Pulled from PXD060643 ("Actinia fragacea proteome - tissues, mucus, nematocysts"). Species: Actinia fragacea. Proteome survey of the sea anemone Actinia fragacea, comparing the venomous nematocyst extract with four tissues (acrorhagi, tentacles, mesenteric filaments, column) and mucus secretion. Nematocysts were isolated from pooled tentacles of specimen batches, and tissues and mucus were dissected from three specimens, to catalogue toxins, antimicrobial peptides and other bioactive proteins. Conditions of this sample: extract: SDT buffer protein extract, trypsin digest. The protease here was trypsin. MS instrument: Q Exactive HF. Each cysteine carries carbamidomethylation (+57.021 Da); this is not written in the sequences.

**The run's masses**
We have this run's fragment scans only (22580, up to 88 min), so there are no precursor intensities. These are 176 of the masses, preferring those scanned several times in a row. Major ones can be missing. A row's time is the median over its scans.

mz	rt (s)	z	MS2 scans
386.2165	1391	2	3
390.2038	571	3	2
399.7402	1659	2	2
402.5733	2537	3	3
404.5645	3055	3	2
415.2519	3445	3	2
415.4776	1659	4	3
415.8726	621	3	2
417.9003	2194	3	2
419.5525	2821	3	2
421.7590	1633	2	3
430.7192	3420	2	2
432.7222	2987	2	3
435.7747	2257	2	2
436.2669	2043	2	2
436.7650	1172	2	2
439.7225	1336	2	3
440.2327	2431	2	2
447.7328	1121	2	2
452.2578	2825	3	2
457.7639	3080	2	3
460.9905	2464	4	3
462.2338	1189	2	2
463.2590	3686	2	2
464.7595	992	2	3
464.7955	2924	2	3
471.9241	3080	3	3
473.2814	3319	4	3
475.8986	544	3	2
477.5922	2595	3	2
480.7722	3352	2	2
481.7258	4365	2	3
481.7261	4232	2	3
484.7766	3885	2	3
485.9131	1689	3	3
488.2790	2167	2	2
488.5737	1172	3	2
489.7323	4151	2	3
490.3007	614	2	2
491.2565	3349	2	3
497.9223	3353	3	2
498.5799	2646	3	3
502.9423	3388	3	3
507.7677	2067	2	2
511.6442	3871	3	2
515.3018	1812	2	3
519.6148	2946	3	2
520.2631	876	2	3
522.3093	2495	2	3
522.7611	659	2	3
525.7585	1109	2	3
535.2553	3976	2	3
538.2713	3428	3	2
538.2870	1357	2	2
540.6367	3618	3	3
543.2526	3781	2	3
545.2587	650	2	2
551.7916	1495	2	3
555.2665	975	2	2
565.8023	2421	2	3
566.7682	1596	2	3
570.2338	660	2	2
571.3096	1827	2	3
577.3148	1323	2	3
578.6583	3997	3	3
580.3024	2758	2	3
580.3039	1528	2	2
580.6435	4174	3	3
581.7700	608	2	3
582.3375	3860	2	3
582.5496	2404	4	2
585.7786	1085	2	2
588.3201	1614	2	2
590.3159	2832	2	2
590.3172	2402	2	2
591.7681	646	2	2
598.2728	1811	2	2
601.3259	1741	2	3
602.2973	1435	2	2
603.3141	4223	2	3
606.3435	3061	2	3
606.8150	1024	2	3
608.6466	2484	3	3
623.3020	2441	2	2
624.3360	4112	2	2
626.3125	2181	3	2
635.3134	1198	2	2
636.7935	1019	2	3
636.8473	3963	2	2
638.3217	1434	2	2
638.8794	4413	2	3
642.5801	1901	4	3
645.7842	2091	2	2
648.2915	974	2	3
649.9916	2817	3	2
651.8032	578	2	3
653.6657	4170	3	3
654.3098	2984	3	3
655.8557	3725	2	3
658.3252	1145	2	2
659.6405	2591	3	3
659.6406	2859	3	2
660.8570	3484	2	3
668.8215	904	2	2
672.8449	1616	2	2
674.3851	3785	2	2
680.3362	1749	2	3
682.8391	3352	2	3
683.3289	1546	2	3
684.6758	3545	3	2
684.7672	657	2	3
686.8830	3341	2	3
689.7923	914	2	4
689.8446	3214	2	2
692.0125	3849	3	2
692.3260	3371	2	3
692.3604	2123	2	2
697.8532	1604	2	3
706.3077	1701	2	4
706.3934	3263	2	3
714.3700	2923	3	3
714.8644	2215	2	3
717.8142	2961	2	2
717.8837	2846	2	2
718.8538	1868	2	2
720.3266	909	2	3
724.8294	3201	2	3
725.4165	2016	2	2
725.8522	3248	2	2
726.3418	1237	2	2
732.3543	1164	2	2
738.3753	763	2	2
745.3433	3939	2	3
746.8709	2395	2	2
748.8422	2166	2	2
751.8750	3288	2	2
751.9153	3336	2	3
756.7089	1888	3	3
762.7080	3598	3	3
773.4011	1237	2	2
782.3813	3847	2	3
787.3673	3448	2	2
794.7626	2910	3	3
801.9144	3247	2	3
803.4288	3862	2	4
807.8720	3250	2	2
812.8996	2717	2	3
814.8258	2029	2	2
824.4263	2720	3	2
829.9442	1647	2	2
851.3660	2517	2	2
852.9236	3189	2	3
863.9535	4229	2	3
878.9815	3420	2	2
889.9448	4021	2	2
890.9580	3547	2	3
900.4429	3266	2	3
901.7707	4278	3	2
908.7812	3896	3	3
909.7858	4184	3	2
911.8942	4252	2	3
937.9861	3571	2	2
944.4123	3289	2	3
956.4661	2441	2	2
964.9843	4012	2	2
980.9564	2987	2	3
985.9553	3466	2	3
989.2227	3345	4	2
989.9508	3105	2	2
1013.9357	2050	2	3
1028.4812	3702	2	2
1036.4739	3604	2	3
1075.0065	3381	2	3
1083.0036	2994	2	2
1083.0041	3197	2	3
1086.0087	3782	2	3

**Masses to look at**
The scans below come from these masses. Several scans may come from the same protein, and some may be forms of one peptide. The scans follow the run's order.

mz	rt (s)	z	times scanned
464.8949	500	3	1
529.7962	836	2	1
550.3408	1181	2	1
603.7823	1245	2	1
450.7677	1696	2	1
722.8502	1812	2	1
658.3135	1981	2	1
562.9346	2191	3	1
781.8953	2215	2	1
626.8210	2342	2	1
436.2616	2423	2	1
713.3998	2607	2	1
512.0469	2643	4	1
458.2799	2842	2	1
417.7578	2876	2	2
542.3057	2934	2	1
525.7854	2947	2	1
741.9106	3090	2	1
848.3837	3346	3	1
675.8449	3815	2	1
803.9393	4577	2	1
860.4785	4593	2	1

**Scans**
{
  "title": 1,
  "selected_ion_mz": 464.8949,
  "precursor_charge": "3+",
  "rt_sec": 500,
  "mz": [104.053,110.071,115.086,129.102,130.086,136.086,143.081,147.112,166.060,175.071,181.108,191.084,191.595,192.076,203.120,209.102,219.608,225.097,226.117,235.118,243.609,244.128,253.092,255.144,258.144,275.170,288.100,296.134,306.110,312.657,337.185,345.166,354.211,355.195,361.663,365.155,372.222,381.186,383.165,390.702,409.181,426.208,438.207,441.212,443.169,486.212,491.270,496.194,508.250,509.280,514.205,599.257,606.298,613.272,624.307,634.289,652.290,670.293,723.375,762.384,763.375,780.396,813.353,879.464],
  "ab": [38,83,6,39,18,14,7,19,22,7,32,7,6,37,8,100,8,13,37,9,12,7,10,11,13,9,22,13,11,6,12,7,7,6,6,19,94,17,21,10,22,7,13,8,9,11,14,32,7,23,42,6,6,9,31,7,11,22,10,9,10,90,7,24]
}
Best candidate: AHSSMVGVDHPQK (confidence 99%)
Protein: Phosphoglycerate kinase (LOC116299999, A0A6P8IBD6, Actinia tenebrosa)
Peak annotations: imm. M at 104.05; imm. H at 110.07; y1-18 at 129.10; y1-17 at 130.09; y1 at 147.11; int. SS at 175.07; a2 at 181.11; b2 at 209.10; int. HS at 225.10; int. PQ at 226.12; int. HP at 235.12; int. DH at 253.09; y4(2+) at 255.14; y2-17 at 258.14; y2 at 275.17; int. SSM-18 at 288.10; b3 at 296.13; int. SSM at 306.11; y5(2+) at 312.66; y3-18 at 354.21; y3-17 at 355.20; b4-18 at 365.16; y3 at 372.22; b4 at 383.17; y7(2+) at 390.70; int. GVDH at 409.18; y12(3+) at 441.21; int. HSSM at 443.17; a5 at 486.21; y4-18 at 491.27; b5-18 at 496.19; y4 at 509.28; b5 at 514.21; y5-18 at 606.30; b6 at 613.27; y5 at 624.31; b7-18 at 652.29; b7 at 670.29; y6 at 723.38; y7-18 at 762.38; y7-17 at 763.38; y7 at 780.40; y8 at 879.46

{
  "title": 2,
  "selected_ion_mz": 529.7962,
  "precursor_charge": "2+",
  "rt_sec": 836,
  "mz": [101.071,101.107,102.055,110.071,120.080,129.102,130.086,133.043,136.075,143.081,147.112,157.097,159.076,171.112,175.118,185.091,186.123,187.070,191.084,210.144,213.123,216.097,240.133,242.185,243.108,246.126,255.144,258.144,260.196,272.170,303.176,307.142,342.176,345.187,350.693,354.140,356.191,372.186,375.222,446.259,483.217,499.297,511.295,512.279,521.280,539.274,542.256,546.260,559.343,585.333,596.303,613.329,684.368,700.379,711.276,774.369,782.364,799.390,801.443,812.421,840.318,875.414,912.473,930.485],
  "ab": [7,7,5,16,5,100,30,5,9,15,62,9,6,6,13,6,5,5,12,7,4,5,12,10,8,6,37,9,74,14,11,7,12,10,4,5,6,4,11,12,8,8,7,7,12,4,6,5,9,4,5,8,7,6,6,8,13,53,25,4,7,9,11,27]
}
Best candidate: KENQLADLK (confidence 99%)
Protein: Tumor protein D54-like isoform X1 (LOC116290092, A0A6P8H936, Actinia tenebrosa)
Peak annotations: imm. Q at 101.07; a1 at 101.11; imm. E at 102.06; y1-18 at 129.10; y1-17 at 130.09; y1 at 147.11; int. AD-28 at 159.08; int. AD at 187.07; b2-18 at 240.13; y2-18 at 242.19; int. NQ at 243.11; b2 at 258.14; y2 at 260.20; int. NQL at 356.19; b3 at 372.19; y3 at 375.22; y4 at 446.26; b4-17 at 483.22; p-17(2+) at 521.28; y5 at 559.34; a5 at 585.33; b5-17 at 596.30; b5 at 613.33; b6 at 684.37; b7-17 at 782.36; b7 at 799.39; y7 at 801.44; b8 at 912.47; y8 at 930.49

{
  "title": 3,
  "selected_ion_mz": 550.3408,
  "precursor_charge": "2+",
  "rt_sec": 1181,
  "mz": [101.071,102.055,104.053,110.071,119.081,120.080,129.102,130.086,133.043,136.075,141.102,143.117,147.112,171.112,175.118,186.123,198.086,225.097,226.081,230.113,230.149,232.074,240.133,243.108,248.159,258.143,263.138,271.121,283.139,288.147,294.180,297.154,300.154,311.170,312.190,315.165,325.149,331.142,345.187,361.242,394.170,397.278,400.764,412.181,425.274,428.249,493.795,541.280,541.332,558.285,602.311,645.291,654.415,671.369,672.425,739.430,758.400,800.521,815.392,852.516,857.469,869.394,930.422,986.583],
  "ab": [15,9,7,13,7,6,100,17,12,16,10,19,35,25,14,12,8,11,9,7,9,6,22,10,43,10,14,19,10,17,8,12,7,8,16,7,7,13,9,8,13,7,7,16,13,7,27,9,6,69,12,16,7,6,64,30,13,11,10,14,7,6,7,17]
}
Best candidate: IGEKPTLITK (confidence 99%)
Protein: a variant or close relative of Tauropine dehydrogenase-like (LOC116298753, A0A6P8I762, Actinia tenebrosa)
Peak annotations: imm. E at 102.06; y1-18 at 129.10; y1-17 at 130.09; a2 at 143.12; y1 at 147.11; b2 at 171.11; y2-18 at 230.15; y2 at 248.16; int. PTL-18 at 294.18; int. GEK-18 at 297.15; b3 at 300.15; int. PTL at 312.19; int. GEK at 315.17; y3 at 361.24; y7(2+) at 400.76; int. PTLI at 425.27; b4 at 428.25; y9(2+) at 493.80; p-18(2+) at 541.33; y6-18 at 654.42; y6 at 672.43; b7 at 739.43; y7 at 800.52; b8 at 852.52; y9 at 986.58

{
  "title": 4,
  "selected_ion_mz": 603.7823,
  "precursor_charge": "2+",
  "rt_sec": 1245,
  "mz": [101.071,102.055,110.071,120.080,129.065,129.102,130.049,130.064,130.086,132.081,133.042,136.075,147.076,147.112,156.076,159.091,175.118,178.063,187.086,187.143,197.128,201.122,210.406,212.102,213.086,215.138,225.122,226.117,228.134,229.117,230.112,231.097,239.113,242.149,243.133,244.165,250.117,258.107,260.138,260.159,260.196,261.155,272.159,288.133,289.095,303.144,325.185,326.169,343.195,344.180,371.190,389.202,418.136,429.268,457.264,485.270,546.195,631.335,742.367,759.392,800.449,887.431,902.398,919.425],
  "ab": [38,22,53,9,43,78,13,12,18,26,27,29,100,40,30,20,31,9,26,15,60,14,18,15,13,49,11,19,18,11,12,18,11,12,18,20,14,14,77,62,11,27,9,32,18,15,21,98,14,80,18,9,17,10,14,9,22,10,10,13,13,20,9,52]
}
Best candidate: TWCQEQINK (confidence 99%)
Protein: Tauropine dehydrogenase-like (LOC116298753, A0A6P8I762, Actinia tenebrosa)
Peak annotations: imm. Q at 101.07; imm. E at 102.06; y1-18 at 129.10; y1-17 at 130.09; imm. C(cam) at 133.04; y1 at 147.11; imm. W at 159.09; a2 at 260.14; y2 at 261.16; b2 at 288.13; y4-17 at 485.27; y5 at 631.34; y6-17 at 742.37; y6 at 759.39; y7-17 at 902.40; y7 at 919.43

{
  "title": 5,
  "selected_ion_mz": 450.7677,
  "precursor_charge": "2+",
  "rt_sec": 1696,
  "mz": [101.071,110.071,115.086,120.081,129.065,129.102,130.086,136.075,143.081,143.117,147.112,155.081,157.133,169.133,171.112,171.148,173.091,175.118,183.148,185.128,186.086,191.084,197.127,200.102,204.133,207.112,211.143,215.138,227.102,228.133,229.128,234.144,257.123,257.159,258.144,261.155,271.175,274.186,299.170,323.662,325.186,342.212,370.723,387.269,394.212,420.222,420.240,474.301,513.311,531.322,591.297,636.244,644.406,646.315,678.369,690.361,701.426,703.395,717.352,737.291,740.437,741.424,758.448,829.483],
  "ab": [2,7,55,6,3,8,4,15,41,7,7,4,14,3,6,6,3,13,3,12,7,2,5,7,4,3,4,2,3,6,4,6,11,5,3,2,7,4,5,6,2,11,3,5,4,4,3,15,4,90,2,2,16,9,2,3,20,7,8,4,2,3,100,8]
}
Best candidate: AAGGLGSIVR (confidence 99%)
Protein: Actin-related protein 2/3 complex subunit 5 (LOC116303499, A0A6P8IPW5, Actinia tenebrosa)
Peak annotations: int. AG-28 at 101.07; a2 at 115.09; int. AG at 129.07; b2 at 143.08; int. GL-28 at 143.12; int. GL at 171.11; y1 at 175.12; int. AGG at 186.09; b3 at 200.10; int. GGL at 228.13; a4 at 229.13; b4 at 257.12; y2-17 at 257.16; int. LGS at 258.14; y2 at 274.19; int. AGGL at 299.17; y7-18(2+) at 342.21; y8-18(2+) at 370.72; y3 at 387.27; y4 at 474.30; y5-18 at 513.31; y5 at 531.32; y6 at 644.41; y7 at 701.43; y8-18 at 740.44; y8-17 at 741.42; y8 at 758.45; y9 at 829.48

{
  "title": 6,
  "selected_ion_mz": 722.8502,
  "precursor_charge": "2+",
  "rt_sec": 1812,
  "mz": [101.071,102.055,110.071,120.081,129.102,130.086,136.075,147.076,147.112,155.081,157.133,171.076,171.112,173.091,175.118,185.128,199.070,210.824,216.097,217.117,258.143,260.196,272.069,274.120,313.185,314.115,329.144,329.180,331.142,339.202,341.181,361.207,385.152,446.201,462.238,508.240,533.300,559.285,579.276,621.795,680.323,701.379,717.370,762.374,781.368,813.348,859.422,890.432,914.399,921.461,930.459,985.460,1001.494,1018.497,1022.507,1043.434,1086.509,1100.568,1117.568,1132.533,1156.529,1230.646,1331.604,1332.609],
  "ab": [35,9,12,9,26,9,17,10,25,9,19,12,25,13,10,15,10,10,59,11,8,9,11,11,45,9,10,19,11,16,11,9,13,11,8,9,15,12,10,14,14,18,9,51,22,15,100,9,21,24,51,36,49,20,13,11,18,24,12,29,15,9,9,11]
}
Best candidate: IGSTTGFTTAM(ox)VDK (confidence 99%)
Protein: Uncharacterized protein LOC116289900 (LOC116289900, A0A6P8HAR1, Actinia tenebrosa)
Peak annotations: imm. F at 120.08; y1-18 at 129.10; y1-17 at 130.09; y1 at 147.11; b2 at 171.11; b3 at 258.14; b4-18 at 341.18; y3 at 361.21; y4 at 508.24; y5 at 579.28; y6 at 680.32; y7-64 at 717.37; y7 at 781.37; y9-64 at 921.46; y9 at 985.46; y10-64 at 1022.51; y10 at 1086.51; y13 at 1331.60; y13 13C at 1332.61

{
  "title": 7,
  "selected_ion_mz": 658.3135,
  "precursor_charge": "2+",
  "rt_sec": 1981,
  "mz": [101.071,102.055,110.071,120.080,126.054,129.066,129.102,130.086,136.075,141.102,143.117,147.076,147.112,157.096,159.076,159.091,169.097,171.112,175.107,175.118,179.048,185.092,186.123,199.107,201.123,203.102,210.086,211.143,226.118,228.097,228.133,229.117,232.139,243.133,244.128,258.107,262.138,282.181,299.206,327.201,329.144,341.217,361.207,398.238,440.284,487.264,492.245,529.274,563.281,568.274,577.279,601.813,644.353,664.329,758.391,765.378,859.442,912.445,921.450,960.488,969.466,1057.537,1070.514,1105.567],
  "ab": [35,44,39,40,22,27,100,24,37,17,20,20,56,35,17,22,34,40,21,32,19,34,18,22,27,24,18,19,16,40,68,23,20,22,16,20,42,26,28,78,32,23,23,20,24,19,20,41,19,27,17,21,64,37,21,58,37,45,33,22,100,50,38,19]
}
Best candidate: GSTTGFTTAMVDK (confidence 99%)
Protein: Uncharacterized protein LOC116289900 (LOC116289900, A0A6P8HAR1, Actinia tenebrosa)
Peak annotations: imm. F at 120.08; y1-18 at 129.10; y1-17 at 130.09; y1 at 147.11; b3-18 at 228.10; y2-18 at 244.13; y2 at 262.14; b4-18 at 329.14; y3 at 361.21; y4 at 492.25; y5 at 563.28; y11-18(2+) at 577.28; y6 at 664.33; y7 at 765.38; y8 at 912.45; y9 at 969.47; y10 at 1070.51

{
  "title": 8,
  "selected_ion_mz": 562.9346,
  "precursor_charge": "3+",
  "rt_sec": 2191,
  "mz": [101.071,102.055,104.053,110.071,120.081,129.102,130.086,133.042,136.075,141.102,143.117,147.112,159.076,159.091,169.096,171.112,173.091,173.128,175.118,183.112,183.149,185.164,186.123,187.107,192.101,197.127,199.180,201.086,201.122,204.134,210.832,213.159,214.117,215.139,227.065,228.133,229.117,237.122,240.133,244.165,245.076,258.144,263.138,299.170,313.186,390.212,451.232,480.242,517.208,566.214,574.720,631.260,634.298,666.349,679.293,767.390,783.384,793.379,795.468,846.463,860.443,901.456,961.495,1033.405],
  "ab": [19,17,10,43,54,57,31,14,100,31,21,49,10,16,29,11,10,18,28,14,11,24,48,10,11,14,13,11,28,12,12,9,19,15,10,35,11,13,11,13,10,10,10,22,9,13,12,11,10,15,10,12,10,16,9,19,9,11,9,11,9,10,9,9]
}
Best candidate: NVVILDCGHICACR (confidence 99%)
Protein: RING-type E3 ubiquitin transferase (LOC116307476, A0A6P8J6U5, Actinia tenebrosa)
Peak annotations: imm. H at 110.07; imm. C(cam) at 133.04; y1 at 175.12; a2 at 186.12; b2 at 214.12; b3 at 313.19; y8(2+) at 517.21; y4 at 566.21; y9(2+) at 574.72; y10(2+) at 631.26; y5 at 679.29; y8 at 1033.41

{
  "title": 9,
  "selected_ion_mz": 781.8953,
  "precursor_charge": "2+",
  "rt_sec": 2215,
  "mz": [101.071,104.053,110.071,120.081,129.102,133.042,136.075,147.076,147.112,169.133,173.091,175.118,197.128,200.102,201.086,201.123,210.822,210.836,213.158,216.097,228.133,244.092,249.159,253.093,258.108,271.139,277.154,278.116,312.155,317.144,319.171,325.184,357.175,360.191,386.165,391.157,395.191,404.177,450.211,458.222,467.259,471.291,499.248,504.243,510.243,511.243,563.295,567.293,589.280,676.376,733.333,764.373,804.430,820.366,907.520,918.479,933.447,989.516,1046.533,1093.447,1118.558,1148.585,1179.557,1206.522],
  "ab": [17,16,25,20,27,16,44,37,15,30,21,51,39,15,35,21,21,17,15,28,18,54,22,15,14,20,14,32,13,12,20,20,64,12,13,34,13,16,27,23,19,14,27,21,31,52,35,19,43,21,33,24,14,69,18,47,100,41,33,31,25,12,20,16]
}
Best candidate: ISTNTILSGSPTDEK (confidence 99%)
Protein: Phosphate transporter (LOC116293182, A0A6P8HL00, Actinia tenebrosa)
Peak annotations: y1-18 at 129.10; y1 at 147.11; b2 at 201.12; int. TNT at 317.14; int. STNT at 404.18; y9-18(2+) at 458.22; b5-18 at 499.25; y5 at 589.28; y7 at 733.33; y8 at 820.37; y9 at 933.45; y10 at 1046.53

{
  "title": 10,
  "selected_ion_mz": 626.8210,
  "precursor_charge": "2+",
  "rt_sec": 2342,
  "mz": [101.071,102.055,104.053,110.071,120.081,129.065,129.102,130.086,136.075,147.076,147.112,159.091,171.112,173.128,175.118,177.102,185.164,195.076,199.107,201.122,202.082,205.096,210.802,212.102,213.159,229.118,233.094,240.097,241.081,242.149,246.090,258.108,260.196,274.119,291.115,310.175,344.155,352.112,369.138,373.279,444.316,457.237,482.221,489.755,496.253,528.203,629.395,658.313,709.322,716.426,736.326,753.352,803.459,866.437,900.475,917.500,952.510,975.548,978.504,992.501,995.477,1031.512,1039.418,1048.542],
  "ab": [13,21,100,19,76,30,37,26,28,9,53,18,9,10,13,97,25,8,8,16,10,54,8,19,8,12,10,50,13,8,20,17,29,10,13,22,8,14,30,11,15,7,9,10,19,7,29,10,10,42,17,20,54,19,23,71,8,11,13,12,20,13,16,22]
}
Best candidate: GFMNSSGKAILQ (confidence 99%)
Protein: DELTA-actitoxin-Afr1c (A0A515MEN7, Actinia fragacea)
Peak annotations: imm. Q at 101.07; imm. M at 104.05; imm. F at 120.08; y1-18 at 129.07; y1 at 147.08; a2 at 177.10; int. NS at 202.08; b2 at 205.10; y2-18 at 242.15; int. MN at 246.09; y6 at 629.40; y7 at 716.43; y8 at 803.46; y9-17 at 900.48; y9 at 917.50; y10-17 at 1031.51; y10 at 1048.54

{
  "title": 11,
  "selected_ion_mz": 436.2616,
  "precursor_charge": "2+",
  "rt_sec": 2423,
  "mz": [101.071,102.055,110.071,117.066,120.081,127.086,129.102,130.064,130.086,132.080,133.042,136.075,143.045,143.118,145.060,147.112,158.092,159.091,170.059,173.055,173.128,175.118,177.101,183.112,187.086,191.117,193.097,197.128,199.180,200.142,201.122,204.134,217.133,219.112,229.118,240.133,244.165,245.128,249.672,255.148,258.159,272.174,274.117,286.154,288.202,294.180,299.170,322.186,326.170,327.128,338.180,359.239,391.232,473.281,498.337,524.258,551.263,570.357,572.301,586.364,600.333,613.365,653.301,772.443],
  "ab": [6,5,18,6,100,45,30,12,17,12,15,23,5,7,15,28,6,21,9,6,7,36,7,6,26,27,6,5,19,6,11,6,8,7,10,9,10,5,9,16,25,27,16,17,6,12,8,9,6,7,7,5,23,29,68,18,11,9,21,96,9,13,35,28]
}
Best candidate: VWLNAIR (confidence 99%)
Protein: Uncharacterized protein LOC116289900 (LOC116289900, A0A6P8HAR1, Actinia tenebrosa)
Peak annotations: y1-17 at 158.09; imm. W at 159.09; y1 at 175.12; a2 at 258.16; b2 at 286.15; y2 at 288.20; int. LNA at 299.17; y3 at 359.24; y4 at 473.28; y5 at 586.36; y6 at 772.44

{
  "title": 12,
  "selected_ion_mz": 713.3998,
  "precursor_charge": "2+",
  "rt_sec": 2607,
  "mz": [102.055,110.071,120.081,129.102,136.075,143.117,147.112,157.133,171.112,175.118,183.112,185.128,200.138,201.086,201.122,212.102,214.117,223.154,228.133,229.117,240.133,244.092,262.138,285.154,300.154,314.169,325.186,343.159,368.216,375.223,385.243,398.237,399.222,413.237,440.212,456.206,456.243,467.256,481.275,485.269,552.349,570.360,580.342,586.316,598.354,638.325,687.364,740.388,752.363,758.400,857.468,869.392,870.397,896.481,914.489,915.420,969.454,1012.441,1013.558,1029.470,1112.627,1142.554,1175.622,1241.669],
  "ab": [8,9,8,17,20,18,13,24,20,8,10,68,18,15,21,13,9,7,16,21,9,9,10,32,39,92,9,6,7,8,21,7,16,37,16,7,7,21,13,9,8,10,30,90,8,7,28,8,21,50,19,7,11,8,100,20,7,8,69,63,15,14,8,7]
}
Best candidate: IAEVVGVATPNIDK (confidence 99%)
Protein: Tauropine dehydrogenase-like (LOC116298753, A0A6P8I762, Actinia tenebrosa)
Peak annotations: imm. E at 102.06; y1-18 at 129.10; int. VA-28 at 143.12; y1 at 147.11; a2 at 157.13; int. VA at 171.11; b2 at 185.13; int. NI-28 at 200.14; int. AE at 201.09; int. EV-28 at 201.12; int. PN at 212.10; int. NI at 228.13; int. EV at 229.12; y2 at 262.14; int. AEV at 300.15; b3 at 314.17; int. PNI at 325.19; int. NID at 343.16; y3 at 375.22; a4 at 385.24; int. AEVV at 399.22; b4 at 413.24; int. PNID at 440.21; y5 at 586.32; y6 at 687.36; y7-18 at 740.39; y7 at 758.40; y8 at 857.47; y9-18 at 896.48; y9 at 914.49; y10 at 1013.56; y11 at 1112.63; y12 at 1241.67

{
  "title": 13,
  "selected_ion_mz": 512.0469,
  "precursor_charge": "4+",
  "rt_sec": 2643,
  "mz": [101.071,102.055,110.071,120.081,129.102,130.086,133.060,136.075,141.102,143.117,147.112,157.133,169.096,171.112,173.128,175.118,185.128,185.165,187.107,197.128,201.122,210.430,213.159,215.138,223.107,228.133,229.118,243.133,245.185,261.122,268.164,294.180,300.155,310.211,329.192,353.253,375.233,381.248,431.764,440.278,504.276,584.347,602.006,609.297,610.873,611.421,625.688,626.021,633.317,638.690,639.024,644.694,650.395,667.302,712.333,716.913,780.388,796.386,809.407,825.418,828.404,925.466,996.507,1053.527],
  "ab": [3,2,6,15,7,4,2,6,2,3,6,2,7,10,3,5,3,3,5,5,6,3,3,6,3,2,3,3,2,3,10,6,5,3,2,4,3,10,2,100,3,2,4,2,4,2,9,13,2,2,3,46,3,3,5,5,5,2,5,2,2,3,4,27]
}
Best candidate: unidentified

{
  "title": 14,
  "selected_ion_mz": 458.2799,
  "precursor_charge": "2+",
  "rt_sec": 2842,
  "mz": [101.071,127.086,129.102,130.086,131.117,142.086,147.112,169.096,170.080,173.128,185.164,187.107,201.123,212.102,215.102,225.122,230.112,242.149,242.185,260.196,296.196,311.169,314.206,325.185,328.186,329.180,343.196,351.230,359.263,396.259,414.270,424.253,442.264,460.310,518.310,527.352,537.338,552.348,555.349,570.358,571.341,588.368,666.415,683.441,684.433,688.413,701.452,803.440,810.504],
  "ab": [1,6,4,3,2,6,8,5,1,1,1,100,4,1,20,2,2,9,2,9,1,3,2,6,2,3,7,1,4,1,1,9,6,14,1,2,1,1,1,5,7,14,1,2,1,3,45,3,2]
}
Best candidate: DVLQTVLK (confidence 99%)
Protein: DELTA-actitoxin-Afr1c (A0A515MEN7, Actinia fragacea)
Peak annotations: imm. Q at 101.07; y1-18 at 129.10; y1-17 at 130.09; y1 at 147.11; int. TV-28 at 173.13; a2 at 187.11; int. TV at 201.12; int. QT-18 at 212.10; b2 at 215.10; int. QT at 230.11; int. LQ at 242.15; y2-18 at 242.19; y2 at 260.20; int. TVL-18 at 296.20; int. QTV-18 at 311.17; int. TVL at 314.21; int. LQT-18 at 325.19; b3 at 328.19; int. QTV at 329.18; int. LQT at 343.20; y6(2+) at 351.23; y3 at 359.26; int. VLQT at 442.26; y4 at 460.31; y5-18 at 570.36; y5-17 at 571.34; y5 at 588.37; y6-18 at 683.44; y6-17 at 684.43; y6 at 701.45

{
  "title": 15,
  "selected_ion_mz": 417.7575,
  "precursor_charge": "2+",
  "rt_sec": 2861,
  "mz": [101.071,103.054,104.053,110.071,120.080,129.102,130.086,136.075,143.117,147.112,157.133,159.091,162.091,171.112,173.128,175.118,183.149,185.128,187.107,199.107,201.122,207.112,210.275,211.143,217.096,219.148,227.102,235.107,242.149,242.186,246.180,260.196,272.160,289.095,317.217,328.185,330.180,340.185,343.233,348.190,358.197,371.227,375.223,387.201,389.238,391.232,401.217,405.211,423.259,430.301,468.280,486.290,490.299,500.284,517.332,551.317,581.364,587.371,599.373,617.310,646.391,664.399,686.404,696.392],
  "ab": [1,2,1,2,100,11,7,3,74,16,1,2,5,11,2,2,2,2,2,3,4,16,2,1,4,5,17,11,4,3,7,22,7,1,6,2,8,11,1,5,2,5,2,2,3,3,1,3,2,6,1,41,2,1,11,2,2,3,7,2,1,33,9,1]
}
Best candidate: GIFSLAVK (confidence 99%)
Protein: Glycolipid transfer protein-like (LOC116305754, A0A6P8IWT3, Actinia tenebrosa)
Peak annotations: imm. F at 120.08; y1-18 at 129.10; y1-17 at 130.09; a2 at 143.12; y1 at 147.11; int. LA-28 at 157.13; b2 at 171.11; int. SL-28 at 173.13; int. LA at 185.13; int. SL at 201.12; y2 at 246.18; int. SLA at 272.16; y3 at 317.22; int. SLAV at 371.23; b4-18 at 387.20; b4 at 405.21; y4 at 430.30; b5-18 at 500.28; y5 at 517.33; y6-18 at 646.39; y6 at 664.40
Further peaks fit a co-eluting peptide: FSIPELK (2+, m/z 417.24): b2 at 235.11; y2 at 260.20; b3 at 348.19; y3 at 389.24; y4 at 486.29; y5 at 599.37; y6 at 686.40

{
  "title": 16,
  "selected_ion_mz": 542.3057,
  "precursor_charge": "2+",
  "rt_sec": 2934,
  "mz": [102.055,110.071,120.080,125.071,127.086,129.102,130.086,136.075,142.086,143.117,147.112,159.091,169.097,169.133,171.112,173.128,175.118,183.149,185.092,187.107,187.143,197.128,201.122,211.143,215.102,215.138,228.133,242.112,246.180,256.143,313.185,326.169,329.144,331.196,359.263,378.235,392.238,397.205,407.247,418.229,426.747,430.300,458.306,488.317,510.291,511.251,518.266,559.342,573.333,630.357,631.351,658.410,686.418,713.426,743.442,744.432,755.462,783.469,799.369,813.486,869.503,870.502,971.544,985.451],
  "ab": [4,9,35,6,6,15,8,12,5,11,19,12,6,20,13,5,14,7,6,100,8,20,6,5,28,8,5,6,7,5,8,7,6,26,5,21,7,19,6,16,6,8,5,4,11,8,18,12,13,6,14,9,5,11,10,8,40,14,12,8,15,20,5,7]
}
Best candidate: DVNPVEAIVK (confidence 99%)
Protein: Uncharacterized protein LOC116289900 (LOC116289900, A0A6P8HAR1, Actinia tenebrosa)
Peak annotations: imm. E at 102.06; y1-18 at 129.10; y1-17 at 130.09; y1 at 147.11; a2 at 187.11; b2 at 215.10; y2 at 246.18; int. PVE at 326.17; b3 at 329.14; y3 at 359.26; y7(2+) at 378.24; int. PVEA at 397.21; y8-17(2+) at 426.75; y4 at 430.30; int. PVEAI at 510.29; y5 at 559.34; y6 at 658.41; y7 at 755.46; y8 at 869.50

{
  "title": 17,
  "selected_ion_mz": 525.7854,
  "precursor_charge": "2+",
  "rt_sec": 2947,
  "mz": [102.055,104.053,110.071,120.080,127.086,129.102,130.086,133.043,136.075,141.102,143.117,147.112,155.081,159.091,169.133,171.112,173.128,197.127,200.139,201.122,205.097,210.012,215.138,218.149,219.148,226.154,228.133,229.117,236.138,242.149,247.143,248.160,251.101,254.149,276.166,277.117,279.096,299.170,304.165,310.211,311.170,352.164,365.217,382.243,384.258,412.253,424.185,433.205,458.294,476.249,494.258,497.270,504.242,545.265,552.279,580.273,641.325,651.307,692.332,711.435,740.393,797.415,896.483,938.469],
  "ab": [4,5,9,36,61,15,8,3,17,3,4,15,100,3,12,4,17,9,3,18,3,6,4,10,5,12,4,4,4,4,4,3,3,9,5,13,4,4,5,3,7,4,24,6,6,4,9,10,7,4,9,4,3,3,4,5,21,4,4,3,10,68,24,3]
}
Best candidate: GPVGVFEFAK (confidence 99%)
Protein: Phosphoglycerate kinase (LOC116299999, A0A6P8IBD6, Actinia tenebrosa)
Peak annotations: imm. E at 102.06; imm. F at 120.08; a2 at 127.09; y1-18 at 129.10; y1-17 at 130.09; y1 at 147.11; b2 at 155.08; int. PV-28 at 169.13; int. PV at 197.13; y2-18 at 200.14; y2-17 at 201.12; y2 at 218.15; int. VF-28 at 219.15; a3 at 226.15; b3-18 at 236.14; int. VF at 247.14; b3 at 254.15; int. FE at 277.12; int. GVF at 304.17; b4 at 311.17; y3 at 365.22; int. FEF at 424.19; int. GVFE at 433.21; y4-18 at 476.25; y4 at 494.26; y9(2+) at 497.27; y5 at 641.33; y6 at 740.39; y7 at 797.42; y8 at 896.48

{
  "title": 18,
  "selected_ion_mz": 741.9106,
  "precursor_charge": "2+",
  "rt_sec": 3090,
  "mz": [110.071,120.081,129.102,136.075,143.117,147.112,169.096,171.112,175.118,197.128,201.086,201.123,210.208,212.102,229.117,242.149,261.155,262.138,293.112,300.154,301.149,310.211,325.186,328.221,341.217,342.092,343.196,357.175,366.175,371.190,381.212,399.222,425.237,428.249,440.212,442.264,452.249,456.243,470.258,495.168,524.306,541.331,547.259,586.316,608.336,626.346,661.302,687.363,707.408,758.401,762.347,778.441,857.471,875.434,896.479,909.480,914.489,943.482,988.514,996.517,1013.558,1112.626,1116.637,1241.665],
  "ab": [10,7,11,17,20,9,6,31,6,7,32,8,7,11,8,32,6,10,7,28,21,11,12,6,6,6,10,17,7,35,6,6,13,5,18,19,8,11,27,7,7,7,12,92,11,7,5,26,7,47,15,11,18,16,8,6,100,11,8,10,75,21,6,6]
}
Relative to scan 12, this peptide measures about 57.02 Da heavier. Recurring here: that scan's y5, y6, y7, y8, y9, y10, y11 and y12. Moved by the same mass: that scan's b2 to 242.15 (b3 here), b3 to 371.19 (b4 here), b4 to 470.26 (b5 here).
Best candidate: GIAEVVGVATPNIDK (confidence 99%)
Protein: Tauropine dehydrogenase-like (LOC116298753, A0A6P8I762, Actinia tenebrosa)
Peak annotations: y1-18 at 129.10; a2 at 143.12; y1 at 147.11; b2 at 171.11; int. AE at 201.09; int. EV-28 at 201.12; int. PN at 212.10; int. EV at 229.12; b3 at 242.15; y2 at 262.14; int. AEV at 300.15; int. PNI at 325.19; a4 at 343.20; b4 at 371.19; int. AEVV at 399.22; int. PNID at 440.21; a5 at 442.26; b5-18 at 452.25; b5 at 470.26; y5 at 586.32; b7-18 at 608.34; b7 at 626.35; y6 at 687.36; b8-18 at 707.41; y7 at 758.40; b9-18 at 778.44; y8 at 857.47; y9-18 at 896.48; y9 at 914.49; y10 at 1013.56; y11 at 1112.63; y12 at 1241.67

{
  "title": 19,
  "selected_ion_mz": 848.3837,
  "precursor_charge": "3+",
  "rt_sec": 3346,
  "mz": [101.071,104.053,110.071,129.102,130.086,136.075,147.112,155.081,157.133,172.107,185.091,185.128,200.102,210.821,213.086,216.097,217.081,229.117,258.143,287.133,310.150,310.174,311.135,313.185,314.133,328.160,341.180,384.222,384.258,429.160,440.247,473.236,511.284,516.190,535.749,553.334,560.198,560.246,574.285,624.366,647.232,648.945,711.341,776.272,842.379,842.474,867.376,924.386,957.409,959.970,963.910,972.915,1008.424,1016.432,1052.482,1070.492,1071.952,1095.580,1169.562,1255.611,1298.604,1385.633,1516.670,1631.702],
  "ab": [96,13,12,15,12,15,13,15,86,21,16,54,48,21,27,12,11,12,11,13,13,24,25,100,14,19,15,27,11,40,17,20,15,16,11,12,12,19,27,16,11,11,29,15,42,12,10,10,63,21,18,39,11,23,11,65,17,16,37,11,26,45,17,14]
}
Best candidate: AIQAQSPDTDMSEVIDMHTYYK (confidence 99%)
Protein: Tauropine dehydrogenase-like (LOC116298753, A0A6P8I762, Actinia tenebrosa)
Peak annotations: imm. Q at 101.07; imm. M at 104.05; imm. H at 110.07; y1-18 at 129.10; y1-17 at 130.09; imm. Y at 136.08; y1 at 147.11; a2 at 157.13; int. QA-28 at 172.11; int. SP at 185.09; b2 at 185.13; int. QA at 200.10; int. PD at 213.09; int. QS at 216.10; int. DT at 217.08; int. EV at 229.12; int. AQS at 287.13; y2 at 310.17; b3 at 313.19; int. PDT at 314.13; int. QAQ at 328.16; b4 at 384.22; int. PDTD at 429.16; y3 at 473.24; y8(2+) at 535.75; int. PDTDM at 560.20; y4 at 574.29; int. PDTDMS at 647.23; y5 at 711.34; y6 at 842.38; y15(2+) at 924.39; y7 at 957.41; y16-18(2+) at 963.91; y16(2+) at 972.92; y17(2+) at 1016.43; y8-18 at 1052.48; y8 at 1070.49; y18-17(2+) at 1071.95; y9 at 1169.56; y10 at 1298.60; y11 at 1385.63; y12 at 1516.67; y13 at 1631.70

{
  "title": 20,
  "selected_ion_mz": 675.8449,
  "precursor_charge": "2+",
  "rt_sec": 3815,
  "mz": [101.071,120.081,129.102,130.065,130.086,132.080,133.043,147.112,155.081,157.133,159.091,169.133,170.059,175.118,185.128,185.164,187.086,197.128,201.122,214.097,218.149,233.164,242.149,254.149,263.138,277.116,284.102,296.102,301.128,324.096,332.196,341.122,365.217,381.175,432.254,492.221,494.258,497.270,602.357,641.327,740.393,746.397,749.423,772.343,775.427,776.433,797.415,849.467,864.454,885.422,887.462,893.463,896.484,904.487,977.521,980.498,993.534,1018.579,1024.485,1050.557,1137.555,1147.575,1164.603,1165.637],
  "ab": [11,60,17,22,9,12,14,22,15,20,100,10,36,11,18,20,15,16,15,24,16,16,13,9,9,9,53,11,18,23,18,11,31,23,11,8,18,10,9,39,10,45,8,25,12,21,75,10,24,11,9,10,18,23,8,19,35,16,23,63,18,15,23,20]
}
Against scan 17, the neutral mass is about 300.12 Da heavier. Shared peaks include scan 17's y2, y3, y4, y5, y6, y7, y8 and y9(2+).
Best candidate: WNGPVGVFEFAK (confidence 99%)
Protein: Phosphoglycerate kinase (LOC116299999, A0A6P8IBD6, Actinia tenebrosa)
Peak annotations: imm. F at 120.08; y1-18 at 129.10; y1-17 at 130.09; y1 at 147.11; int. GP at 155.08; imm. W at 159.09; int. PV-28 at 169.13; int. PV at 197.13; y2-17 at 201.12; y2 at 218.15; int. GPV at 254.15; int. FE at 277.12; b2-17 at 284.10; b2 at 301.13; b3-17 at 341.12; y3 at 365.22; y4 at 494.26; y9(2+) at 497.27; y5 at 641.33; y6 at 740.39; y7 at 797.42; y8 at 896.48; y9 at 993.53; y10 at 1050.56; y11-17 at 1147.58; y11 at 1164.60

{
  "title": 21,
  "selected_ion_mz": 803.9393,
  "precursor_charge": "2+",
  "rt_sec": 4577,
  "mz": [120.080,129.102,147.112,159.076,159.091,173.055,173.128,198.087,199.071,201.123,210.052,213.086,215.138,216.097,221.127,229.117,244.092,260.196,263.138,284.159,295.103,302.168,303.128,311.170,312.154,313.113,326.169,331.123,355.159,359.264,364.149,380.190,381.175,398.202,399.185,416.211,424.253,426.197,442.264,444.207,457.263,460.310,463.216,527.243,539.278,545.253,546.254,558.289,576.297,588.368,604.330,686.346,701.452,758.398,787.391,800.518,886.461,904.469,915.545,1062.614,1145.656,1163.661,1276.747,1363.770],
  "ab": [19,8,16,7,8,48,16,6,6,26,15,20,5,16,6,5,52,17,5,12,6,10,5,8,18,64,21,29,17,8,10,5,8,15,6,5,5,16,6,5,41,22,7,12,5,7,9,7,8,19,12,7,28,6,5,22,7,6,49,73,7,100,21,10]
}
Against scan 14, this peptide measures about 691.32 Da heavier. Recurring here: scan 14's y1, y2, y3, y4, y5 and y6.
Best candidate: DGASLTFDVLQTVLK (confidence 99%)
Protein: DELTA-actitoxin-Afr1c (A0A515MEN7, Actinia fragacea)
Peak annotations: imm. F at 120.08; y1-18 at 129.10; y1 at 147.11; int. AS at 159.08; b2 at 173.06; int. SL-28 at 173.13; int. SL at 201.12; int. LT at 215.14; a3 at 216.10; b3 at 244.09; y2 at 260.20; int. SLT-18 at 284.16; int. SLT at 302.17; a4 at 303.13; b4-18 at 313.11; b4 at 331.12; y3 at 359.26; int. TFD at 364.15; a5 at 416.21; b5-18 at 426.20; int. VLQT at 442.26; b5 at 444.21; y4 at 460.31; int. TFDV at 463.22; b6-18 at 527.24; b6 at 545.25; y5 at 588.37; y6 at 701.45; y7 at 800.52; y8 at 915.55; y9 at 1062.61; y10-18 at 1145.66; y10 at 1163.66; y11 at 1276.75; y12 at 1363.77

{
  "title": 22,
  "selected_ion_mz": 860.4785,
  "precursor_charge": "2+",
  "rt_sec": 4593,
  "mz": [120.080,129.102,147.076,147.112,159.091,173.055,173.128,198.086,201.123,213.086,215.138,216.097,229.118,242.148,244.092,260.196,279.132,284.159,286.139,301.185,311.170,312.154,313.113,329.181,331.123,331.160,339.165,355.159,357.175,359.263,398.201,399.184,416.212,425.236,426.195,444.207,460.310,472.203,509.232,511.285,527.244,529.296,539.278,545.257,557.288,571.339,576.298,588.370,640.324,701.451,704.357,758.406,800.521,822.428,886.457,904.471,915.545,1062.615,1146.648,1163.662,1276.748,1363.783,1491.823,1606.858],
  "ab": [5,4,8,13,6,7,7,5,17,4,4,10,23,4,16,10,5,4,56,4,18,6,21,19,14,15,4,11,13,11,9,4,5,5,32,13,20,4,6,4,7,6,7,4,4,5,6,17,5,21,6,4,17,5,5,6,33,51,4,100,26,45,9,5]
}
Against scan 21, the neutral mass is about 113.08 Da heavier. The peaks in common include that scan's y5, y6, y7, y8, y9, y10, y11 and y12. Shifted by that mass: scan 21's b2 to 286.14 (b3 here), b3 to 357.18 (b4 here), b4 to 444.21 (b5 here), b5 to 557.29 (b6 here).
Best candidate: IDGASLTFDVLQTVLK (confidence 99%)
Protein: DELTA-actitoxin-Afr1c (A0A515MEN7, Actinia fragacea)
Peak annotations: imm. F at 120.08; y1-18 at 129.10; y1 at 147.11; int. DG at 173.06; int. GAS-18 at 198.09; a2 at 201.12; int. LT at 215.14; int. GAS at 216.10; b2 at 229.12; int. LQ at 242.15; int. DGA at 244.09; y2 at 260.20; b3 at 286.14; a4 at 329.18; int. DGAS at 331.12; b4-18 at 339.17; b4 at 357.18; y3 at 359.26; a5 at 416.21; b5-18 at 426.20; b5 at 444.21; y4 at 460.31; a6 at 529.30; b6-18 at 539.28; b6 at 557.29; y5-17 at 571.34; y5 at 588.37; b7-18 at 640.32; y6 at 701.45; y7 at 800.52; y8 at 915.55; y9 at 1062.62; y10 at 1163.66; y11 at 1276.75; y12 at 1363.78; y14 at 1491.82; y15 at 1606.86

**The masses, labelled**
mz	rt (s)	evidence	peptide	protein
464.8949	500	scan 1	AHSSMVGVDHPQK	Phosphoglycerate kinase (A0A6P8IBD6)
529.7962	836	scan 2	KENQLADLK	Tumor protein D54-like isoform X1 (A0A6P8H936)
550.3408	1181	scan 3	IGEKPTLITK	a variant or close relative of Tauropine dehydrogenase-like (A0A6P8I762)
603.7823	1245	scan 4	TWCQEQINK	Tauropine dehydrogenase-like (A0A6P8I762)
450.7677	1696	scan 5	AAGGLGSIVR	Actin-related protein 2/3 complex subunit 5 (A0A6P8IPW5)
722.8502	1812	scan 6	IGSTTGFTTAM(ox)VDK	Uncharacterized protein LOC116289900 (A0A6P8HAR1)
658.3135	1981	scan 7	GSTTGFTTAMVDK	Uncharacterized protein LOC116289900 (A0A6P8HAR1)
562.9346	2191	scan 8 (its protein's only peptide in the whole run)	NVVILDCGHICACR	RING-type E3 ubiquitin transferase (A0A6P8J6U5) (rests on one peptide)
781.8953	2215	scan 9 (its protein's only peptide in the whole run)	ISTNTILSGSPTDEK	Phosphate transporter (A0A6P8HL00) (rests on one peptide)
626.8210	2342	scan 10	GFMNSSGKAILQ	DELTA-actitoxin-Afr1c (A0A515MEN7)
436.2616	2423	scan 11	VWLNAIR	Uncharacterized protein LOC116289900 (A0A6P8HAR1)
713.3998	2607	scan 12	IAEVVGVATPNIDK	Tauropine dehydrogenase-like (A0A6P8I762)
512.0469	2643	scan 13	unassigned	-
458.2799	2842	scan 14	DVLQTVLK	DELTA-actitoxin-Afr1c (A0A515MEN7)
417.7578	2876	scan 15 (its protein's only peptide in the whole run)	GIFSLAVK	Glycolipid transfer protein-like (A0A6P8IWT3) (rests on one peptide)
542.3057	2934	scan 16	DVNPVEAIVK	Uncharacterized protein LOC116289900 (A0A6P8HAR1)
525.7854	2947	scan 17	GPVGVFEFAK	Phosphoglycerate kinase (A0A6P8IBD6)
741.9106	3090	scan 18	GIAEVVGVATPNIDK	Tauropine dehydrogenase-like (A0A6P8I762)
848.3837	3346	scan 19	AIQAQSPDTDMSEVIDMHTYYK	Tauropine dehydrogenase-like (A0A6P8I762)
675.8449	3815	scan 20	WNGPVGVFEFAK	Phosphoglycerate kinase (A0A6P8IBD6)
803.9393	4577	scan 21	DGASLTFDVLQTVLK	DELTA-actitoxin-Afr1c (A0A515MEN7)
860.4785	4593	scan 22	IDGASLTFDVLQTVLK	DELTA-actitoxin-Afr1c (A0A515MEN7)

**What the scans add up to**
- Scans 1, 17 and 20: 3 peptides of Phosphoglycerate kinase (LOC116299999, A0A6P8IBD6, Actinia tenebrosa). These scans cover residues 170-182 and 334-345 of its 418 residues.
- Scans 3, 4, 12, 18 and 19: 5 peptides of Tauropine dehydrogenase-like (LOC116298753, A0A6P8I762, Actinia tenebrosa) or of its close relatives.
- Scans 6, 7, 11 and 16: 4 peptides of Uncharacterized protein LOC116289900 (LOC116289900, A0A6P8HAR1, Actinia tenebrosa). These scans cover residues 187-200, 231-237 and 239-248 of its 334 residues.
- Scans 10, 14, 21 and 22: 4 peptides of DELTA-actitoxin-Afr1c (A0A515MEN7, Actinia fragacea). These scans cover residues 9-24 and 162-173 of its 179 residues.